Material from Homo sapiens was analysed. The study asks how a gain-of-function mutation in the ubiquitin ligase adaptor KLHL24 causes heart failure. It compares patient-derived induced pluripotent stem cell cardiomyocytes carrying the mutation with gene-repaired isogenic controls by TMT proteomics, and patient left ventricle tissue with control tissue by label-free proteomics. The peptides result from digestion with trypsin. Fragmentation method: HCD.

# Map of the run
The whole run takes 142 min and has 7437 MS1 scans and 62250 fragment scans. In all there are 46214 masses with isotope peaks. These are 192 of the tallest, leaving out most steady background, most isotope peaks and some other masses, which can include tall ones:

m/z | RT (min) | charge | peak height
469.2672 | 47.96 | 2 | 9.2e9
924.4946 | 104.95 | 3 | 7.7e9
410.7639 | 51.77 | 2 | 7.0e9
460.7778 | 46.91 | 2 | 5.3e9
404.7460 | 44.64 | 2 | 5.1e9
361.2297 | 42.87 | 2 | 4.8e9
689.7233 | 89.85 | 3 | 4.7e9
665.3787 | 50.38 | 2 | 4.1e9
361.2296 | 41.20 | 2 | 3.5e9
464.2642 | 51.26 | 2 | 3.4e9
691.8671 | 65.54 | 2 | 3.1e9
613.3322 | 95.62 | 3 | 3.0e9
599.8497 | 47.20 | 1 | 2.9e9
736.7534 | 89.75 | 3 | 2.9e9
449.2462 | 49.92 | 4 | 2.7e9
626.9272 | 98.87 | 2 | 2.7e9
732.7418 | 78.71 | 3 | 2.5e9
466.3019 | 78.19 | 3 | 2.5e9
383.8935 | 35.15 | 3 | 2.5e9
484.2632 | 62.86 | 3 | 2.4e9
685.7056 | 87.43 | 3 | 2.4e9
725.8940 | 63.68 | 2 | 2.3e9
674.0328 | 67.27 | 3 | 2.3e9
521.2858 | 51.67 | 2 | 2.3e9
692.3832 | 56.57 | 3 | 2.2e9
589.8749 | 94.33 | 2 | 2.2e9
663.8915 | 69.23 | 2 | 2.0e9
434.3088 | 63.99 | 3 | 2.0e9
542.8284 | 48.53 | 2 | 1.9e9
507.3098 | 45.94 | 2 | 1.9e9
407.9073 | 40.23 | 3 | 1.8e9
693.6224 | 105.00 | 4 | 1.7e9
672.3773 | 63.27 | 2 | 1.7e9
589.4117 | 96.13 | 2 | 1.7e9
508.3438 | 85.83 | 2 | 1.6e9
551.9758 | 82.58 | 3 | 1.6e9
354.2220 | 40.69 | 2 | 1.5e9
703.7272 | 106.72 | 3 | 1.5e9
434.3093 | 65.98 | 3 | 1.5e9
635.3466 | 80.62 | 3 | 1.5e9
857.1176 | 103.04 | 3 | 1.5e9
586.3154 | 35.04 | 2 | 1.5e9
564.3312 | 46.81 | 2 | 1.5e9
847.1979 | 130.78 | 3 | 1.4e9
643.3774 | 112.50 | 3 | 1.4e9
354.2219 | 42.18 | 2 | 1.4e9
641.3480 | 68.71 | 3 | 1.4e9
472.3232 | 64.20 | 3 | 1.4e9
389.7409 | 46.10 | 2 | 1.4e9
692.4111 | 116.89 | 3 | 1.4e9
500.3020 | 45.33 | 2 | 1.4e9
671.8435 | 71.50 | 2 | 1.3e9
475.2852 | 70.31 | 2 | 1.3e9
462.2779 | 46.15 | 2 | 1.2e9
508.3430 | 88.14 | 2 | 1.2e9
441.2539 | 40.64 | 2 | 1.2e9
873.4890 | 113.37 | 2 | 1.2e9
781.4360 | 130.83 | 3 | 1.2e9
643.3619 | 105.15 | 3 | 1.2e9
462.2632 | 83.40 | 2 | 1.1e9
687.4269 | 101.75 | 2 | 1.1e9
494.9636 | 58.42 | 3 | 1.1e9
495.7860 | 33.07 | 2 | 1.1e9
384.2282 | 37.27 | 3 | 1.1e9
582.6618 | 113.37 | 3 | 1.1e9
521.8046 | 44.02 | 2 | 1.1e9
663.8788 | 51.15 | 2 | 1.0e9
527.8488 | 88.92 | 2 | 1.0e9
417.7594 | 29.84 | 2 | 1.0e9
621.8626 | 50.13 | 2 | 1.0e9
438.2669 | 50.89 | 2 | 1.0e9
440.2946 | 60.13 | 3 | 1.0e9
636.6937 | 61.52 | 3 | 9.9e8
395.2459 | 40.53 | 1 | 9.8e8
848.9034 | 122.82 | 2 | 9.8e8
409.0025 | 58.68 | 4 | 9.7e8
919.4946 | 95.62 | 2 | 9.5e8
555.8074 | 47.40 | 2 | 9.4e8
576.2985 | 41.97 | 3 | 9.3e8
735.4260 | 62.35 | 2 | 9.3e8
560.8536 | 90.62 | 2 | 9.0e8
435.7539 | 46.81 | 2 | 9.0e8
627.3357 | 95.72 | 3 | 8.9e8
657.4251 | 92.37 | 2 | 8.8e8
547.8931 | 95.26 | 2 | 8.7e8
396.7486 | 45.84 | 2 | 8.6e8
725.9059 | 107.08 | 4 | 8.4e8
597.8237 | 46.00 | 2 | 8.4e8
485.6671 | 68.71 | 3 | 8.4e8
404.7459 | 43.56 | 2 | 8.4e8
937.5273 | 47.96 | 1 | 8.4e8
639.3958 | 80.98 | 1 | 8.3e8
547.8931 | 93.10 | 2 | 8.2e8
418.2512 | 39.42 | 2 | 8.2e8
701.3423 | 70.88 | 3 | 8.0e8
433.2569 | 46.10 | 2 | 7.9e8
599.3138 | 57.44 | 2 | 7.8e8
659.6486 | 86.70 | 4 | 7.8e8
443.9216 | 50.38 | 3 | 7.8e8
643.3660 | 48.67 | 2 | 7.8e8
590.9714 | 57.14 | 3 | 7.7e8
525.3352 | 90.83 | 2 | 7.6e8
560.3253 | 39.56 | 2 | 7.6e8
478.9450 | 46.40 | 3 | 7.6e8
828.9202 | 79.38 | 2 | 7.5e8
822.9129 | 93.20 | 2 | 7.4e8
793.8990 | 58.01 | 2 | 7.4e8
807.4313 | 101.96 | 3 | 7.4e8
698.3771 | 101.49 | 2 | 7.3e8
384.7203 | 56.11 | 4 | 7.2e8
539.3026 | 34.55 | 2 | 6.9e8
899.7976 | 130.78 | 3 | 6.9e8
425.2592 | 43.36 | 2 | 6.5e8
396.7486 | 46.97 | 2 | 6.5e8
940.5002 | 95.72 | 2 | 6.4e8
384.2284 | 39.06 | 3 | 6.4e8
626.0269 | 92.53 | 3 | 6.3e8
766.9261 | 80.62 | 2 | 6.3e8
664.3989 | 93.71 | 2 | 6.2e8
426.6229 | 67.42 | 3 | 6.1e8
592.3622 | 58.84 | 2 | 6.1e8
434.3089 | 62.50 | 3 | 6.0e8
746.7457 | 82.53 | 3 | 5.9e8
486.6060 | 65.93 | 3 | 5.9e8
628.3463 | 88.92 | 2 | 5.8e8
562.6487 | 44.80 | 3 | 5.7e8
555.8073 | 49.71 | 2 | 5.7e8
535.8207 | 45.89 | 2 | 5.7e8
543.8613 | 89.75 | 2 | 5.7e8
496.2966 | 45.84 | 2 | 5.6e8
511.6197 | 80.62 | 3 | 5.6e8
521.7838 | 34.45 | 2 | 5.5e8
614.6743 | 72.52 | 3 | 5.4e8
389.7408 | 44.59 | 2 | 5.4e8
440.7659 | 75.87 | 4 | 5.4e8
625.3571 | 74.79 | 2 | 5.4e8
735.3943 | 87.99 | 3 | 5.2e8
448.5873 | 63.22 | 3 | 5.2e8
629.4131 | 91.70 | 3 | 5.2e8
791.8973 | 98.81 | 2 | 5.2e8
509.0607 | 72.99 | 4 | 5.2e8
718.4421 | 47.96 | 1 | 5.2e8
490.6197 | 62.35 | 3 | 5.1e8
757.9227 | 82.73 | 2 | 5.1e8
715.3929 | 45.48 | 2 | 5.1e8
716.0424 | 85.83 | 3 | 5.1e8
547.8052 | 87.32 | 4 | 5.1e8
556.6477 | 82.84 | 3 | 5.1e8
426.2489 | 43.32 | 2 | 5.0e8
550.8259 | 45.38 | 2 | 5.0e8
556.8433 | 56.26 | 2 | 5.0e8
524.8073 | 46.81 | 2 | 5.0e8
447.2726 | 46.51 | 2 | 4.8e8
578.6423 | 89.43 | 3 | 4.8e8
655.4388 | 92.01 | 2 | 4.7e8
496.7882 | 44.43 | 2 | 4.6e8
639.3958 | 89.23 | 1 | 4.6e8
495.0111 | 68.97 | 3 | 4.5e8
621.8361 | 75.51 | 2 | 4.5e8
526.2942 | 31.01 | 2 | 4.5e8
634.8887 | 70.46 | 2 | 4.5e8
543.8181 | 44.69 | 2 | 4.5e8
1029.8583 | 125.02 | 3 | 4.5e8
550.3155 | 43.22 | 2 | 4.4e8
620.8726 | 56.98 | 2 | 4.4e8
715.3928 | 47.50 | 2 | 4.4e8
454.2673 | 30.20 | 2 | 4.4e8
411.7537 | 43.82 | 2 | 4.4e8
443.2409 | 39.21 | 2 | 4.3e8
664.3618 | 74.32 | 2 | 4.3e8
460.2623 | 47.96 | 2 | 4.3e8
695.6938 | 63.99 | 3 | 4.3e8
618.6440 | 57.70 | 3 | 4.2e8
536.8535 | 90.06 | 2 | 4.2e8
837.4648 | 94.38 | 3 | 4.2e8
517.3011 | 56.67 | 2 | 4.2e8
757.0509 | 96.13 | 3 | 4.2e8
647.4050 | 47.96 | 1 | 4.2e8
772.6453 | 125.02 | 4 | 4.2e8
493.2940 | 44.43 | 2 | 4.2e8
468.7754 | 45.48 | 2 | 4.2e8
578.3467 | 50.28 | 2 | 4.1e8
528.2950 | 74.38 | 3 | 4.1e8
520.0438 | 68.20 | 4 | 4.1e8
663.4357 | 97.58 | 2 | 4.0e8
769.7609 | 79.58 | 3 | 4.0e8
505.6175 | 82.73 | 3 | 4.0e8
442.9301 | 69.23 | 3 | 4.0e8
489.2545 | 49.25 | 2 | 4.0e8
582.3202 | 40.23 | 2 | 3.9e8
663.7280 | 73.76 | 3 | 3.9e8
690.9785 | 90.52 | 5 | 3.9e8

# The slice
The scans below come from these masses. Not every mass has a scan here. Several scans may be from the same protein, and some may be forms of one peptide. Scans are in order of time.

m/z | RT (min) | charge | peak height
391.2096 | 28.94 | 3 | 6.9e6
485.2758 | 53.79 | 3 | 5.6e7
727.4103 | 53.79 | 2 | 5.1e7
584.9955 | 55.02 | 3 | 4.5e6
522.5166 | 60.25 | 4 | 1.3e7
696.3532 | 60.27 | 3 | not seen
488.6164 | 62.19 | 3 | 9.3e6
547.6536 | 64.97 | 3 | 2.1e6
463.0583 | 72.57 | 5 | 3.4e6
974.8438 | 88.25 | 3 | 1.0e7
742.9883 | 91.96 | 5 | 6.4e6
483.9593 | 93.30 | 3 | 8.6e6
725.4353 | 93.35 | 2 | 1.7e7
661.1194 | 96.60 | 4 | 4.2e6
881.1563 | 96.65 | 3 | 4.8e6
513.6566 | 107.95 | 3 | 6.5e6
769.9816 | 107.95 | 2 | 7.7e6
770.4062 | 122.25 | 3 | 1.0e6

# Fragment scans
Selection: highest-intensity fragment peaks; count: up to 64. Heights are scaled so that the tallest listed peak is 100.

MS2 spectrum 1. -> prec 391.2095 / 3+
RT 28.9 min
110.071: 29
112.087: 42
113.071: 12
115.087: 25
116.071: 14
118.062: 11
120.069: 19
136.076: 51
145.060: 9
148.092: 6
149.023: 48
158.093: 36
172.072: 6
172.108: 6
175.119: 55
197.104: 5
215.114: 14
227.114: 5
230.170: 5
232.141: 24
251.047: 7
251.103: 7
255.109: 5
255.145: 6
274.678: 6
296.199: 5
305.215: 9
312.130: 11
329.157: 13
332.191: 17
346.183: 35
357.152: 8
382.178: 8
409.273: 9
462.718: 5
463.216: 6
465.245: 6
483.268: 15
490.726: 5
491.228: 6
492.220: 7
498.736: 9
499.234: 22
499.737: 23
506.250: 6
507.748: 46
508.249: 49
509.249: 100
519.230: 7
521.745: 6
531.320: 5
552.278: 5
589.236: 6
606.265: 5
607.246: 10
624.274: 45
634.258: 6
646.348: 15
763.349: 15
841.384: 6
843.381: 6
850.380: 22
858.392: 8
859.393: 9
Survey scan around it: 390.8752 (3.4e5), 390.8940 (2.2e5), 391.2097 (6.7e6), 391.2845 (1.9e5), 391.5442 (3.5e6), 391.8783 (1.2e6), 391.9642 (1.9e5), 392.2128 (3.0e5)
Putative IDs:
1. [TMTpro]-SRDYNGR 99%
Protein: RNA-binding protein 3 (RBM3, P98179)
Ion assignments:
- 112.087: immonium R-NH3
- 136.076: immonium Y
- 158.093: y1-NH3
- 172.072: int. NG
- 175.119: y1
- 215.114: y2-NH3
- 232.141: y2
- 274.678: b2++
- 305.215: whole tag
- 329.157: y3-NH3
- 332.191: b3++
- 346.183: y3
- 382.178: y6-NH3++
- 492.220: y4-NH3
- 509.249: y4
- 531.320: b2-NH3
- 606.265: y5-H2O
- 607.246: y5-NH3
- 624.274: y5
- 646.348: b3-NH3
- 763.349: y6-NH3

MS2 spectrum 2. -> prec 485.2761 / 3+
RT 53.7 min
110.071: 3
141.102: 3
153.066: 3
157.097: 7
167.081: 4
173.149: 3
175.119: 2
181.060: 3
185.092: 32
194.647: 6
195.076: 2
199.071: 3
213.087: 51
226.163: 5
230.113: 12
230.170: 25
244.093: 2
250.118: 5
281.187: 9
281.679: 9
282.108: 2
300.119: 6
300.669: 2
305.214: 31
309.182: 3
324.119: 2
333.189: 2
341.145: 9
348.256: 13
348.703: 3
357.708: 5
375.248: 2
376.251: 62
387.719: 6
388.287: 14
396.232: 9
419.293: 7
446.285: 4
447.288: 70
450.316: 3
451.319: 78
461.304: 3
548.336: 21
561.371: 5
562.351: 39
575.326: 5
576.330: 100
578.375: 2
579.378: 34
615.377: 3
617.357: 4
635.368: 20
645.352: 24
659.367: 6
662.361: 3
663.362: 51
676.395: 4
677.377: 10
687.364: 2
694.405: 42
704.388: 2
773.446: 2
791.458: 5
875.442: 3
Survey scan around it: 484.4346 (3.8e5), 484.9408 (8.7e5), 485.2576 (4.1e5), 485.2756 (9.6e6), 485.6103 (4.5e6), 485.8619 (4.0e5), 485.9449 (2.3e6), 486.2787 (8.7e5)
Putative IDs:
1. [TMTpro]-AAESPDQK[TMTpro] 99%
Protein: Monocarboxylate transporter 1 (SLC16A1, P53985)
Ion assignments:
- 157.097: int. SP-CO
- 167.081: int. SP-H2O
- 185.092: int. SP
- 213.087: int. PD
- 226.163: y1++
- 244.093: int. DQ
- 281.679: y2-NH3++
- 282.108: int. SPD-H2O
- 300.119: int. SPD
- 305.214: whole tag
- 341.145: int. PDQ
- 348.256: a1
- 376.251: b1
- 387.719: y4-NH3++
- 396.232: y4++
- 419.293: a2
- 447.288: b2
- 451.319: y1
- 548.336: a3
- 561.371: y2-H2O
- 562.351: y2-NH3
- 576.330: b3
- 579.378: y2
- 635.368: a4
- 645.352: b4-H2O
- 663.362: b4
- 676.395: y3-H2O
- 677.377: y3-NH3
- 694.405: y3
- 773.446: y4-H2O
- 791.458: y4
- 875.442: b6

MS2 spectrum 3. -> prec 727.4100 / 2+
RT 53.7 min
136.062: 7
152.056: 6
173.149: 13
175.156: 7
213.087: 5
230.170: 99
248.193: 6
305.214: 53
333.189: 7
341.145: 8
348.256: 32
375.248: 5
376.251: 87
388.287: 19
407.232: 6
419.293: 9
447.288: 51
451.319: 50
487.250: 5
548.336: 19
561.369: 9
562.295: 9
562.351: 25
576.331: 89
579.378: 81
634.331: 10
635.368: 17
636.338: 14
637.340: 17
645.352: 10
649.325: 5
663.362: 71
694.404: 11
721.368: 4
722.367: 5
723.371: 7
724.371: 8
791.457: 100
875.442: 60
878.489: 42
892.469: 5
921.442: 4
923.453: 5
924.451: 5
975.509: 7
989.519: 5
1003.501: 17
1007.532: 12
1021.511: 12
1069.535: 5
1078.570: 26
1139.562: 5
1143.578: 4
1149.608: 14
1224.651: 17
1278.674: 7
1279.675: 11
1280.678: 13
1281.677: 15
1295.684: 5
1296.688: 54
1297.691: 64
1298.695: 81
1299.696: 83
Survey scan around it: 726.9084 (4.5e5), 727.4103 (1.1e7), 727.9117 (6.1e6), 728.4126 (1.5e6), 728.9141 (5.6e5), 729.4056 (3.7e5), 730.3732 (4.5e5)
Same neutral mass as scan 2, at another charge and at about the same time. Recurring here: scan 2's b2, b3, b4, b6, y1, y2, y3 and y4.
Putative IDs:
1. [TMTpro]-AAESPDQK[TMTpro] 99%
Protein: Monocarboxylate transporter 1 (SLC16A1, P53985)
Ion assignments:
- 213.087: int. PD
- 305.214: whole tag
- 341.145: int. PDQ
- 348.256: a1
- 376.251: b1
- 419.293: a2
- 447.288: b2
- 451.319: y1
- 548.336: a3
- 561.369: y2-H2O
- 562.351: y2-NH3
- 576.331: b3
- 579.378: y2
- 635.368: a4
- 645.352: b4-H2O
- 663.362: b4
- 694.404: y3
- 791.457: y4
- 875.442: b6
- 878.489: y5
- 975.509: a7
- 989.519: y6-H2O
- 1003.501: b7
- 1007.532: y6
- 1078.570: y7

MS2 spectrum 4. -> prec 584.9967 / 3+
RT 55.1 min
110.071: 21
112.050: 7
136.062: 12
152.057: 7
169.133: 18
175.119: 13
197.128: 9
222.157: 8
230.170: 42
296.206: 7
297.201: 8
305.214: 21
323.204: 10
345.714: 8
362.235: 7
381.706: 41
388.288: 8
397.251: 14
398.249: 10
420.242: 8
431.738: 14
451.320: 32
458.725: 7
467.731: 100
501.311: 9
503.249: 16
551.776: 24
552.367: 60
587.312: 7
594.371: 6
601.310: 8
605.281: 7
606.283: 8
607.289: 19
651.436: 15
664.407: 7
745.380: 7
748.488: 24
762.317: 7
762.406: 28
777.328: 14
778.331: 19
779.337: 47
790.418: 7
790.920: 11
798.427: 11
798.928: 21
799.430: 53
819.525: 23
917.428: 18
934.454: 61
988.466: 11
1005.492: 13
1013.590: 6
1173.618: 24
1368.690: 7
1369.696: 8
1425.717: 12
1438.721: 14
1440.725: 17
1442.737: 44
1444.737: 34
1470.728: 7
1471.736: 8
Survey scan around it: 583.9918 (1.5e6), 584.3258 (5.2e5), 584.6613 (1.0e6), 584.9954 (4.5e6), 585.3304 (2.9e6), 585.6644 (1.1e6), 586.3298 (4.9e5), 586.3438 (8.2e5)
Putative IDs:
1. [TMTpro]-GREDGDAPVTK[TMTpro] 99%
Protein: DIS3-like exonuclease 2 (DIS3L2, Q8IYB7)
Ion assignments:
- 169.133: int. PV-CO
- 197.128: int. PV
- 305.214: whole tag
- 362.235: b1
- 381.706: b4++
- 451.320: y1
- 458.725: b6-H2O++
- 467.731: b6++
- 501.311: b2-NH3
- 503.249: b7++
- 551.776: b8++
- 552.367: y2
- 601.310: b9++
- 651.436: y3
- 745.380: b4-NH3
- 748.488: y4
- 762.406: b4
- 819.525: y5
- 917.428: b6-NH3
- 934.454: b6
- 988.466: b7-NH3
- 1005.492: b7

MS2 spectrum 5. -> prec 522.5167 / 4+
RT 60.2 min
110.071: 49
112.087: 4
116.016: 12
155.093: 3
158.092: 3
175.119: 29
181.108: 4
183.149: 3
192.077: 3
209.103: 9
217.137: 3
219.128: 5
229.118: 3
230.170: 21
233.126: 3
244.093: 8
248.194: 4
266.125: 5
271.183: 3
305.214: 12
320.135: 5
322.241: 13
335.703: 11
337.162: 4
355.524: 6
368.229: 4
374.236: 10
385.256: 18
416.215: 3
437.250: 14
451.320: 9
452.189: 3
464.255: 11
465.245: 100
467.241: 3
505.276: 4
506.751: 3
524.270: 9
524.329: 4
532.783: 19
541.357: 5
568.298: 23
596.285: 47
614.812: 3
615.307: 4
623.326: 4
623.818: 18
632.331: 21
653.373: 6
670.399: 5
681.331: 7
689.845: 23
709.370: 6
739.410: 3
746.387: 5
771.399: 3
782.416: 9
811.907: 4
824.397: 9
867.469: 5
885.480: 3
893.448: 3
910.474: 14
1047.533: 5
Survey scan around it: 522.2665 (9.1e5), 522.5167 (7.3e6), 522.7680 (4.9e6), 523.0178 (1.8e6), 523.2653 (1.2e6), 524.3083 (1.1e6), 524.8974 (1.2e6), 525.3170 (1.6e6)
Putative IDs:
1. [TMTpro]-C[Carbamidomethyl]MIDQAHQEERPIR 99%
Protein: Eukaryotic translation initiation factor 3 subunit K (EIF3K, Q9UBQ5)
Ion assignments:
- 110.071: immonium H
- 112.087: immonium R-NH3
- 158.092: y1-NH3
- 175.119: y1
- 181.108: int. AH-CO
- 209.103: int. AH
- 229.118: int. ID
- 244.093: int. DQ
- 266.125: int. HQ
- 271.183: y4++
- 305.214: whole tag
- 335.703: y5++
- 337.162: int. QAH
- 355.524: y8+++
- 368.229: y3-NH3
- 385.256: y3
- 437.250: a1
- 452.189: int. DQAH
- 464.255: y7++
- 465.245: b1
- 524.270: y8-NH3++
- 524.329: y4-NH3
- 532.783: y8++
- 541.357: y4
- 568.298: y9++
- 596.285: b2
- 623.326: y10-H2O++
- 623.818: y10-NH3++
- 632.331: y10++
- 653.373: y5-NH3
- 670.399: y5
- 681.331: y11-NH3++
- 689.845: y11++
- 709.370: b3
- 746.387: y12++
- 782.416: y6-NH3
- 811.907: y13++
- 824.397: b4
- 910.474: y7-NH3
- 1047.533: y8-NH3

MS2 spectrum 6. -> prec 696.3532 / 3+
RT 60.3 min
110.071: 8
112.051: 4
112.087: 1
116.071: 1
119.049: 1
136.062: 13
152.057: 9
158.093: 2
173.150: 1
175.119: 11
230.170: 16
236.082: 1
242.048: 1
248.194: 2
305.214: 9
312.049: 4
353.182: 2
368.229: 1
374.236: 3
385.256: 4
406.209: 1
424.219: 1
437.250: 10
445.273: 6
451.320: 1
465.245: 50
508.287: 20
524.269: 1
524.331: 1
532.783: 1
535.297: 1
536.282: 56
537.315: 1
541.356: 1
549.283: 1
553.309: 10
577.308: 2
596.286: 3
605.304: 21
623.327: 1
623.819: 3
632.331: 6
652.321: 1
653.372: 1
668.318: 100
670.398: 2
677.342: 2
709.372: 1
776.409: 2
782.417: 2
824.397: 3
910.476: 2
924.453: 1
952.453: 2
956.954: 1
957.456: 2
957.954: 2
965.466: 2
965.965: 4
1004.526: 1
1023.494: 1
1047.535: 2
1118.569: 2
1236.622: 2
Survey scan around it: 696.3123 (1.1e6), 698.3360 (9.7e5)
Same neutral mass as scan 5, in a different charge state and at about the same time. Recurring here: that scan's b3, b4, y1, y3, y4, y5, y8++ and y10++.
Putative IDs:
1. [TMTpro]-C[Carbamidomethyl]MIDQAHQEERPIR 99%
Protein: Eukaryotic translation initiation factor 3 subunit K (EIF3K, Q9UBQ5)
Ion assignments:
- 110.071: immonium H
- 112.087: immonium R-NH3
- 158.093: y1-NH3
- 175.119: y1
- 305.214: whole tag
- 368.229: y3-NH3
- 385.256: y3
- 437.250: a1
- 465.245: b1
- 524.269: y8-NH3++
- 524.331: y4-NH3
- 532.783: y8++
- 541.356: y4
- 596.286: b2
- 623.327: y10-H2O++
- 623.819: y10-NH3++
- 632.331: y10++
- 653.372: y5-NH3
- 670.398: y5
- 709.372: b3
- 782.417: y6-NH3
- 824.397: b4
- 910.476: y7-NH3
- 924.453: a5
- 952.453: b5
- 1023.494: b6
- 1047.535: y8-NH3
- 1118.569: y9-NH3

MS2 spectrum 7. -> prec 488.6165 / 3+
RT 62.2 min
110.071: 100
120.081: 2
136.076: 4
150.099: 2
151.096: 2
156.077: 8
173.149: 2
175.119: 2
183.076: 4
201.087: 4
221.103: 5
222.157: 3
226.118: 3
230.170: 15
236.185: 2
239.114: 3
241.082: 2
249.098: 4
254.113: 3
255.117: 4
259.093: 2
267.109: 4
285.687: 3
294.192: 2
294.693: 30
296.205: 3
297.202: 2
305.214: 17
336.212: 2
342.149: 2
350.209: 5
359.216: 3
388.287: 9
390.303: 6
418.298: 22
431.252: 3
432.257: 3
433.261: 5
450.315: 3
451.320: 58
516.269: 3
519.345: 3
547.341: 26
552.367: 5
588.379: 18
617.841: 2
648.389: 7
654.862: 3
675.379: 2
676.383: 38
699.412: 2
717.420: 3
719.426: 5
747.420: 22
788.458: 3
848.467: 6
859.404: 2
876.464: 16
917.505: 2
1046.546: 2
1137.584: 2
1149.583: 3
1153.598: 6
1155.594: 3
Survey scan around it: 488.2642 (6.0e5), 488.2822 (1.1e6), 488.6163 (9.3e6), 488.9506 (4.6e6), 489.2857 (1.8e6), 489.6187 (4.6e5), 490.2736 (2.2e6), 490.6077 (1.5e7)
Putative IDs:
1. [TMTpro]-LEEAEHK[TMTpro] 99%
Protein: Homeobox protein cut-like 1 (CUX1, P39880)
Ion assignments:
- 110.071: immonium H
- 183.076: int. EA-H2O
- 201.087: int. EA
- 239.114: int. EH-CO
- 241.082: int. EE-H2O
- 249.098: int. EH-H2O
- 259.093: int. EE
- 267.109: int. EH
- 294.693: y2++
- 305.214: whole tag
- 350.209: y3-H2O++
- 359.216: y3++
- 390.303: a1
- 418.298: b1
- 451.320: y1
- 519.345: a2
- 547.341: b2
- 588.379: y2
- 648.389: a3
- 676.383: b3
- 699.412: y3-H2O
- 717.420: y3
- 719.426: a4
- 747.420: b4
- 788.458: y4
- 848.467: a5
- 876.464: b5
- 917.505: y5
- 1046.546: y6

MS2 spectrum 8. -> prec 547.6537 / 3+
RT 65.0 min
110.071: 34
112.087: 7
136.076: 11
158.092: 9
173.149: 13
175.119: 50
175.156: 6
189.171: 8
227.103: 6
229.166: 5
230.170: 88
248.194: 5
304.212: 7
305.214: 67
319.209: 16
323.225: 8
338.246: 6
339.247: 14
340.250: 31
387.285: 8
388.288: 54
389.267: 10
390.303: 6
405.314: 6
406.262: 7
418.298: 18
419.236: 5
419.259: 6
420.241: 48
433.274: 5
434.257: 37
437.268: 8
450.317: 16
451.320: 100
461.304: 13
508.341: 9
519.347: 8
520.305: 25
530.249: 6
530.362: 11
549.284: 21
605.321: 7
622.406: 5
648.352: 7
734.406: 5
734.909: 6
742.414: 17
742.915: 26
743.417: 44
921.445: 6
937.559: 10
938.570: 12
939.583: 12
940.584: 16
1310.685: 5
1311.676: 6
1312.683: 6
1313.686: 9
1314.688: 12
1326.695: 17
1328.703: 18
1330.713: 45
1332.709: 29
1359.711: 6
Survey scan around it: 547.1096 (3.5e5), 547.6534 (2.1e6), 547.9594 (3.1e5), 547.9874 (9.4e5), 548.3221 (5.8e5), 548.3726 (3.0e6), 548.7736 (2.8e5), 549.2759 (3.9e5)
Putative IDs:
1. [TMTpro]-EDVSEGLK[TMTpro]R 90%
Protein: DIS3-like exonuclease 2 (DIS3L2, Q8IYB7)
Ion assignments:
- 112.087: immonium R-NH3
- 158.092: y1-NH3
- 175.119: y1
- 304.212: y2++
- 305.214: whole tag
- 389.267: y4++
- 406.262: a1
- 434.257: b1
- 549.284: b2
- 648.352: b3
- 921.445: b6

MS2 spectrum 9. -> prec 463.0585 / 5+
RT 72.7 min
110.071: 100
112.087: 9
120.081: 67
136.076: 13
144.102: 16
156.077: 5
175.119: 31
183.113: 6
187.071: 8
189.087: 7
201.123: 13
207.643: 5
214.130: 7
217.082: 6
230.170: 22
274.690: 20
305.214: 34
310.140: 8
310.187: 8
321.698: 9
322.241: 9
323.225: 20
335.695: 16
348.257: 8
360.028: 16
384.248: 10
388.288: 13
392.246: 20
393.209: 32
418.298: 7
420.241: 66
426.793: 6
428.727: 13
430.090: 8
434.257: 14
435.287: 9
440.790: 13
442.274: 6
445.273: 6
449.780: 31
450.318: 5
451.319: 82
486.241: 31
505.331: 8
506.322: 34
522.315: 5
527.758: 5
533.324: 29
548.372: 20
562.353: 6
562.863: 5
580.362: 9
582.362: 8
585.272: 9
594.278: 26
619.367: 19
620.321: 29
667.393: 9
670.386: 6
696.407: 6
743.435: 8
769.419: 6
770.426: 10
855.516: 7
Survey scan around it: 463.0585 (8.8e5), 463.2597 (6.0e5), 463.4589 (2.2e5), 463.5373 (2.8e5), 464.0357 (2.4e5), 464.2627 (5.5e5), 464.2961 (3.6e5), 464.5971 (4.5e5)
Putative IDs:
1. [TMTpro]-DLHDAN[Deamidated]TDLIGRHPK[TMTpro] 98%
Protein: Monocarboxylate transporter 1 (SLC16A1, P53985)
Ion assignments:
- 110.071: immonium H
- 112.087: immonium R-NH3
- 187.071: int. DA
- 189.087: int. N[Deamidated]T-CO
- 214.130: int. GR
- 217.082: int. N[Deamidated]T
- 274.690: y2++
- 305.214: whole tag
- 335.695: b3++
- 392.246: a1
- 393.209: b4++
- 420.241: b1
- 428.727: b5++
- 449.780: y5++
- 451.319: y1
- 486.241: b6++
- 505.331: a2
- 506.322: y6++
- 527.758: b7-H2O++
- 533.324: b2
- 548.372: y2
- 562.863: y7++
- 585.272: b8-H2O++
- 594.278: b8++
- 670.386: b3

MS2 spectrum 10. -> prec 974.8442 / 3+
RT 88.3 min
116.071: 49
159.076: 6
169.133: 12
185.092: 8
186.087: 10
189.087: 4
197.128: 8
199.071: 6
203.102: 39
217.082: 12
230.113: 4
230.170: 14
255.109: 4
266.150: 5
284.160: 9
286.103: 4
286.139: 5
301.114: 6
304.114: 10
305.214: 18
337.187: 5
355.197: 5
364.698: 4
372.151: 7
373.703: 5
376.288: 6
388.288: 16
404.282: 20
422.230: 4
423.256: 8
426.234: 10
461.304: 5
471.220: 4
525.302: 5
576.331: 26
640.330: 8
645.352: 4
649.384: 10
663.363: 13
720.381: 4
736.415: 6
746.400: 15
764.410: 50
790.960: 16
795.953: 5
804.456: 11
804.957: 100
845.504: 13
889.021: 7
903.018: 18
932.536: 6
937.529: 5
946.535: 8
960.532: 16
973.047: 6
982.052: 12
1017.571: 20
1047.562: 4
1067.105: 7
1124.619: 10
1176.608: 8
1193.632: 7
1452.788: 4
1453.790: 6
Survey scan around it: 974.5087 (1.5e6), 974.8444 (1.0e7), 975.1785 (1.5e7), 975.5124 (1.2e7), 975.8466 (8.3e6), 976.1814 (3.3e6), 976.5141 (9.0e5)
Putative IDs:
1. [TMTpro]-VGDSTPVSEK[TMTpro]PVSAAVDANASESP 99%
Protein: Golgi reassembly-stacking protein 2 (GORASP2, Q9H8Y8)
Ion assignments:
- 116.071: y1
- 159.076: int. SA
- 169.133: int. PV-CO
- 185.092: y2-H2O
- 186.087: int. AN
- 189.087: int. ST
- 197.128: int. PV
- 199.071: int. SE-H2O
- 203.102: y2
- 217.082: int. SE
- 230.113: int. SAA
- 266.150: int. PVS-H2O
- 284.160: int. PVS
- 286.103: int. DST-H2O
- 286.139: int. STP
- 301.114: int. DAN
- 304.114: int. DST
- 305.214: whole tag
- 355.197: int. PVSA
- 372.151: int. DANA
- 376.288: a1
- 404.282: b1
- 426.234: int. PVSAA
- 461.304: b2
- 525.302: int. PVSAAV
- 576.331: b3
- 645.352: b4-H2O
- 649.384: int. SEK[TMTpro]
- 663.363: b4
- 736.415: a5
- 746.400: b5-H2O
- 764.410: b5
- 795.953: b10-H2O++
- 804.957: b10++
- 845.504: int. PVSEK[TMTpro]
- 903.018: b12++
- 932.536: a7
- 937.529: b13-H2O++
- 946.535: b13++
- 960.532: b7
- 973.047: b14-H2O++
- 982.052: b14++
- 1017.571: b15++
- 1047.562: b8
- 1067.105: b16++
- 1124.619: b17++
- 1176.608: b9

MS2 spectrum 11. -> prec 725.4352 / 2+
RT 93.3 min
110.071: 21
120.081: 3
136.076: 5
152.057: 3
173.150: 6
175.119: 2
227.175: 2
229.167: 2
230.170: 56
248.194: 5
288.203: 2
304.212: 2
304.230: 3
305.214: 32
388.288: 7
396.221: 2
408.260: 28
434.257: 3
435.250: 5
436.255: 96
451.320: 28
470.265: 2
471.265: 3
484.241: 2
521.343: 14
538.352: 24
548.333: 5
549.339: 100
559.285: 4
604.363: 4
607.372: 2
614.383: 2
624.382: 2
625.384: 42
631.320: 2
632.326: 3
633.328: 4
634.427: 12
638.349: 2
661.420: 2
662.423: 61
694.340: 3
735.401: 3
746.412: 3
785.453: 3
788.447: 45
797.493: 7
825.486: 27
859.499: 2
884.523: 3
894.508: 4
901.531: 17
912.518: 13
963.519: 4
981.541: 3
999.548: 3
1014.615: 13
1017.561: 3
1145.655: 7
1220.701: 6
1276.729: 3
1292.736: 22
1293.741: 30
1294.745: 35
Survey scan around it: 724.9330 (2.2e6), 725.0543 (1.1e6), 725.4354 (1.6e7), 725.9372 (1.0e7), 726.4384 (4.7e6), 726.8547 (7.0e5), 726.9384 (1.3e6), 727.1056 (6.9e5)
Putative IDs:
1. [TMTpro]-MLIYSSK[TMTpro] 80%
2. [TMTpro]-MLLYSSK[TMTpro] 15%
Protein: Golgi reassembly-stacking protein 2 (GORASP2, Q9H8Y8) (or a close relative)
Ion assignments, assuming the first:
- 136.076: immonium Y
- 227.175: int. LI
- 305.214: whole tag
- 408.260: a1
- 436.255: b1
- 451.320: y1
- 521.343: a2
- 538.352: y2
- 549.339: b2
- 607.372: y3-H2O
- 625.384: y3
- 634.427: a3
- 662.423: b3
- 788.447: y4
- 797.493: a4
- 825.486: b4
- 884.523: a5
- 894.508: b5-H2O
- 901.531: y5
- 912.518: b5
- 981.541: b6-H2O
- 999.548: b6
- 1014.615: y6

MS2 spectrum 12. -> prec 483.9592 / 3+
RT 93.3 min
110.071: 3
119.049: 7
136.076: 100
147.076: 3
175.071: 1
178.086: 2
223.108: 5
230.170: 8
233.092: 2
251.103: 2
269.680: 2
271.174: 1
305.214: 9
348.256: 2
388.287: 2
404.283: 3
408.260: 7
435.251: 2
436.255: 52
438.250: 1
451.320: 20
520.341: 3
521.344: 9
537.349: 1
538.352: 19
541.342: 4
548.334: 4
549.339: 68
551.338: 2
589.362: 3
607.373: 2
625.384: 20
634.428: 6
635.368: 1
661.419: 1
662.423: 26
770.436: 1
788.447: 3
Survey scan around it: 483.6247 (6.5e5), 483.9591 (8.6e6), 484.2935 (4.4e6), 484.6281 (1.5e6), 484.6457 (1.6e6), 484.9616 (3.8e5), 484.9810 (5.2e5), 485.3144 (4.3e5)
Putative IDs:
1. [TMTpro]-MLIYSSK[TMTpro] 80%
2. [TMTpro]-MLLYSSK[TMTpro] 15%
Protein: Golgi reassembly-stacking protein 2 (GORASP2, Q9H8Y8) (or a close relative)
Ion assignments, assuming the first:
- 136.076: immonium Y
- 147.076: int. SS-CO
- 175.071: int. SS
- 223.108: int. YS-CO
- 233.092: int. YS-H2O
- 251.103: int. YS
- 269.680: y2++
- 305.214: whole tag
- 408.260: a1
- 436.255: b1
- 451.320: y1
- 520.341: y2-H2O
- 521.344: a2
- 538.352: y2
- 549.339: b2
- 607.373: y3-H2O
- 625.384: y3
- 634.428: a3
- 662.423: b3
- 770.436: y4-H2O
- 788.447: y4

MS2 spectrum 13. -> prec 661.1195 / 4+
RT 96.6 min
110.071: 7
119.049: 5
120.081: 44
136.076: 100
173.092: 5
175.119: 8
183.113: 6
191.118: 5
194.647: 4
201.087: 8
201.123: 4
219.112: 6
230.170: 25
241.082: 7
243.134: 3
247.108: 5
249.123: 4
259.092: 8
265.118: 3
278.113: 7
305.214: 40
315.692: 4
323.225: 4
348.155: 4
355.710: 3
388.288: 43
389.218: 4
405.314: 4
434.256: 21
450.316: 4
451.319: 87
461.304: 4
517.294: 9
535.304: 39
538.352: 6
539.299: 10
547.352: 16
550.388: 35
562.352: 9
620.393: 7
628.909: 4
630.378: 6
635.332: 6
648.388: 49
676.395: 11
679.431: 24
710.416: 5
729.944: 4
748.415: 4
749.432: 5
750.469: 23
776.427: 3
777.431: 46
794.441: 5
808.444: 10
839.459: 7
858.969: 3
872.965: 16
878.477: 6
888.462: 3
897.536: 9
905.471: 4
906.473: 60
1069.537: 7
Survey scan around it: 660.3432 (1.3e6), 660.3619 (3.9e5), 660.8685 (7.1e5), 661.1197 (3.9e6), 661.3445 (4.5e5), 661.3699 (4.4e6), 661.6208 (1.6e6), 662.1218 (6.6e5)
Putative IDs:
1. [TMTpro]-ETLEEYNK[TMTpro]EFAEVK[TMTpro] 99%
Protein: Homeobox protein cut-like 1 (CUX1, P39880)
Ion assignments:
- 120.081: immonium F
- 136.076: immonium Y
- 173.092: int. AE-CO
- 191.118: int. FA-CO
- 201.087: int. AE
- 219.112: int. FA
- 241.082: int. EE-H2O
- 243.134: int. LE
- 259.092: int. EE
- 278.113: int. YN
- 305.214: whole tag
- 348.155: int. EFA
- 434.256: b1
- 451.319: y1
- 517.294: b2-H2O
- 535.304: b2
- 547.352: int. NK[TMTpro]
- 550.388: y2
- 562.352: int. K[TMTpro]E
- 620.393: a3
- 630.378: b3-H2O
- 648.388: b3
- 676.395: int. NK[TMTpro]E
- 679.431: y3
- 710.416: int. YNK[TMTpro]
- 729.944: y7++
- 749.432: a4
- 750.469: y4
- 777.431: b4
- 808.444: b8++
- 839.459: int. EYNK[TMTpro]
- 872.965: b9++
- 878.477: a5
- 888.462: b5-H2O
- 897.536: y5
- 906.473: b5
- 1069.537: b6

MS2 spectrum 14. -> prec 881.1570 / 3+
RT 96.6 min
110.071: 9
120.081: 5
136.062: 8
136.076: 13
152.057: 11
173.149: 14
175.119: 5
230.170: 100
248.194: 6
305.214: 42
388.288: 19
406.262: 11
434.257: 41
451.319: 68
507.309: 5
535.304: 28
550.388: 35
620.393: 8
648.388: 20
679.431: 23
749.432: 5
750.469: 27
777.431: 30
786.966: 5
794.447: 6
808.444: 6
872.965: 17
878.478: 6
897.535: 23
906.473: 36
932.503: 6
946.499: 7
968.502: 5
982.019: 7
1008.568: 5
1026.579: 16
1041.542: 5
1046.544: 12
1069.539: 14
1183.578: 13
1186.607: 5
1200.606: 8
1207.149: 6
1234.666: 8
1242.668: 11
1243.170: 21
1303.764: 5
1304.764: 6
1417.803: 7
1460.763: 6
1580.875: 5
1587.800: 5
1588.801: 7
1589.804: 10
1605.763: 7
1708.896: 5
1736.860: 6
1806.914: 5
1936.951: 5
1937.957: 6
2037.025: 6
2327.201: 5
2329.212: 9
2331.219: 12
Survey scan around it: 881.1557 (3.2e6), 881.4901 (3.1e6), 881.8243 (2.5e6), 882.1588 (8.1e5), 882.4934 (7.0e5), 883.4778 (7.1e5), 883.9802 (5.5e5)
Same neutral mass as scan 13, at another charge and at about the same time. Shared peaks include that scan's b6, b8++, b9++, y1, y2, y3, y4 and y5.
Putative IDs:
1. [TMTpro]-ETLEEYNK[TMTpro]EFAEVK[TMTpro] 99%
Protein: Homeobox protein cut-like 1 (CUX1, P39880)
Ion assignments:
- 120.081: immonium F
- 136.076: immonium Y
- 305.214: whole tag
- 406.262: a1
- 434.257: b1
- 451.319: y1
- 507.309: a2
- 535.304: b2
- 550.388: y2
- 620.393: a3
- 648.388: b3
- 679.431: y3
- 749.432: a4
- 750.469: y4
- 777.431: b4
- 786.966: y8++
- 808.444: b8++
- 872.965: b9++
- 878.478: a5
- 897.535: y5
- 906.473: b5
- 946.499: b10++
- 982.019: b11++
- 1008.568: y6-H2O
- 1026.579: y6
- 1041.542: a6
- 1046.544: b12++
- 1069.539: b6
- 1183.578: b7

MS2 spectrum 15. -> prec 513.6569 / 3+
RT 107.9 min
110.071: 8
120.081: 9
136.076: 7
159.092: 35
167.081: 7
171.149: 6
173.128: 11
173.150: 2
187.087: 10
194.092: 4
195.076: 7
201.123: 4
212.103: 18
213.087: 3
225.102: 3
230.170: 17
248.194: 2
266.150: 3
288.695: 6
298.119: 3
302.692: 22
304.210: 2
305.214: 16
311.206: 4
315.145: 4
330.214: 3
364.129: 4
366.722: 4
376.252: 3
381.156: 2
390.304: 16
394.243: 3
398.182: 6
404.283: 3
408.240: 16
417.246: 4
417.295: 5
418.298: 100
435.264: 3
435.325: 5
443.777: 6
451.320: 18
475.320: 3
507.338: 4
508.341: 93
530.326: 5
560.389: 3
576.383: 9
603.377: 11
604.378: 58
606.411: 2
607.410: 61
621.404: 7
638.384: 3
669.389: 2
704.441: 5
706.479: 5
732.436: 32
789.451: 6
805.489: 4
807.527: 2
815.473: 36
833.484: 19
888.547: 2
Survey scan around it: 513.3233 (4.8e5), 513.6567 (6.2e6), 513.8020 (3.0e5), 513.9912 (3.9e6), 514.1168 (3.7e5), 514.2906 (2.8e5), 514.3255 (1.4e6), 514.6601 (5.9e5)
Putative IDs:
1. [TMTpro]-LWQTVVGK[TMTpro] 99%
Protein: Serine-threonine kinase receptor-associated protein (STRAP, Q9Y3F4)
Ion assignments:
- 159.092: immonium W
- 173.128: int. TV-CO
- 201.123: int. TV
- 304.210: y3++
- 305.214: whole tag
- 315.145: int. WQ
- 390.304: a1
- 418.298: b1
- 451.320: y1
- 508.341: y2
- 576.383: a2
- 604.378: b2
- 607.410: y3
- 704.441: a3
- 706.479: y4
- 732.436: b3
- 805.489: a4
- 807.527: y5
- 815.473: b4-H2O
- 833.484: b4

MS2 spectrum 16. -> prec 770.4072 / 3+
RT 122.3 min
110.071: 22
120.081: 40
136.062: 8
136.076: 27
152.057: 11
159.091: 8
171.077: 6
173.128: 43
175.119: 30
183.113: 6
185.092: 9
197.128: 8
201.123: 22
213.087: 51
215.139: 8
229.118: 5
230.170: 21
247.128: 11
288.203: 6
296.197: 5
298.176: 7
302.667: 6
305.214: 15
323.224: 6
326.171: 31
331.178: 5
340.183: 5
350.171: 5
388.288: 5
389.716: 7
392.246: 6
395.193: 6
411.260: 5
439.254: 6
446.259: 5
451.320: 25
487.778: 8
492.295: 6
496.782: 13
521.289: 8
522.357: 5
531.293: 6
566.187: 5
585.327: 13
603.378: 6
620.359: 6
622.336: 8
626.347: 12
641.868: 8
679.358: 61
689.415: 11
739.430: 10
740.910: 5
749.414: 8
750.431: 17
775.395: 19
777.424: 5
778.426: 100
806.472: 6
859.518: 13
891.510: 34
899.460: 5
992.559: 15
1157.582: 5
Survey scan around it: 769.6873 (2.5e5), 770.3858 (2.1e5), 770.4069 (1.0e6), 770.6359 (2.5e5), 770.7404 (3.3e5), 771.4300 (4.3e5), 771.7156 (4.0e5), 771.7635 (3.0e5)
Putative IDs:
1. [TMTpro]-SETGVITSSGSNIPDIISLD 90%
Protein: E3 SUMO-protein ligase PIAS2 (PIAS2, O75928)
Ion assignments:
- 229.118: y2-H2O
- 247.128: y2
- 305.214: whole tag
- 326.171: int. IPD
- 392.246: b1
- 439.254: int. IPDI
- 521.289: b2
- 622.336: b3
- 679.358: b4
- 750.431: a5
- 778.426: b5
- 891.510: b6
- 992.559: b7

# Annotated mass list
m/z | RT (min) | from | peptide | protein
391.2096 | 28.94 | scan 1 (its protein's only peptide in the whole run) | [TMTpro]-SRDYNGR | RBM3 (rests on one peptide)
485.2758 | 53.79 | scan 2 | [TMTpro]-AAESPDQK[TMTpro] | SLC16A1
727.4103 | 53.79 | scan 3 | [TMTpro]-AAESPDQK[TMTpro] | SLC16A1
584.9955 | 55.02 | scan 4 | [TMTpro]-GREDGDAPVTK[TMTpro] | DIS3L2
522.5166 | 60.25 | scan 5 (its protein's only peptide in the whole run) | [TMTpro]-C[Carbamidomethyl]MIDQAHQEERPIR | EIF3K (rests on one peptide)
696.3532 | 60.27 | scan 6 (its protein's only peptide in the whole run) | [TMTpro]-C[Carbamidomethyl]MIDQAHQEERPIR | EIF3K (rests on one peptide)
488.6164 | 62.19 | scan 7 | [TMTpro]-LEEAEHK[TMTpro] | CUX1
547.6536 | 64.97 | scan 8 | [TMTpro]-EDVSEGLK[TMTpro]R | DIS3L2
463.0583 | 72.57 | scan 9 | [TMTpro]-DLHDAN[Deamidated]TDLIGRHPK[TMTpro] | SLC16A1
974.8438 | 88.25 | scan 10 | [TMTpro]-VGDSTPVSEK[TMTpro]PVSAAVDANASESP | GORASP2
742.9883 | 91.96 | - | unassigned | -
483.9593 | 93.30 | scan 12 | [TMTpro]-MLIYSSK[TMTpro] (I or L uncertain) | GORASP2 (or a close relative)
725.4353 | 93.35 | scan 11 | [TMTpro]-MLIYSSK[TMTpro] (I or L uncertain) | GORASP2 (or a close relative)
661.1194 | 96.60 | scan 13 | [TMTpro]-ETLEEYNK[TMTpro]EFAEVK[TMTpro] | CUX1
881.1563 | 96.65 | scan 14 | [TMTpro]-ETLEEYNK[TMTpro]EFAEVK[TMTpro] | CUX1
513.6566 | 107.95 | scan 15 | [TMTpro]-LWQTVVGK[TMTpro] | STRAP
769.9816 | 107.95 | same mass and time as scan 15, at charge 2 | [TMTpro]-LWQTVVGK[TMTpro] | STRAP
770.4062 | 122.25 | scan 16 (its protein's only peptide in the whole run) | [TMTpro]-SETGVITSSGSNIPDIISLD | PIAS2 (rests on one peptide)

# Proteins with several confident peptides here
- Scans 2, 3 and 9: 2 peptides of Monocarboxylate transporter 1 (SLC16A1, P53985). These scans cover residues 225-239 and 480-487 of its 500 residues.
- Scans 4 and 8: 2 peptides of DIS3-like exonuclease 2 (DIS3L2, Q8IYB7). These scans cover residues 57-65 and 201-211 of its 885 residues.
- Scans 7, 13 and 14: 2 peptides of Homeobox protein cut-like 1 (CUX1, P39880). These scans cover residues 120-133 and 190-196 of its 1505 residues.
- Scans 10, 11 and 12: 2 peptides of Golgi reassembly-stacking protein 2 (GORASP2, Q9H8Y8). These scans cover residues 69-75 and 429-452 of its 452 residues. 1 of the peptides could also come from a close relative.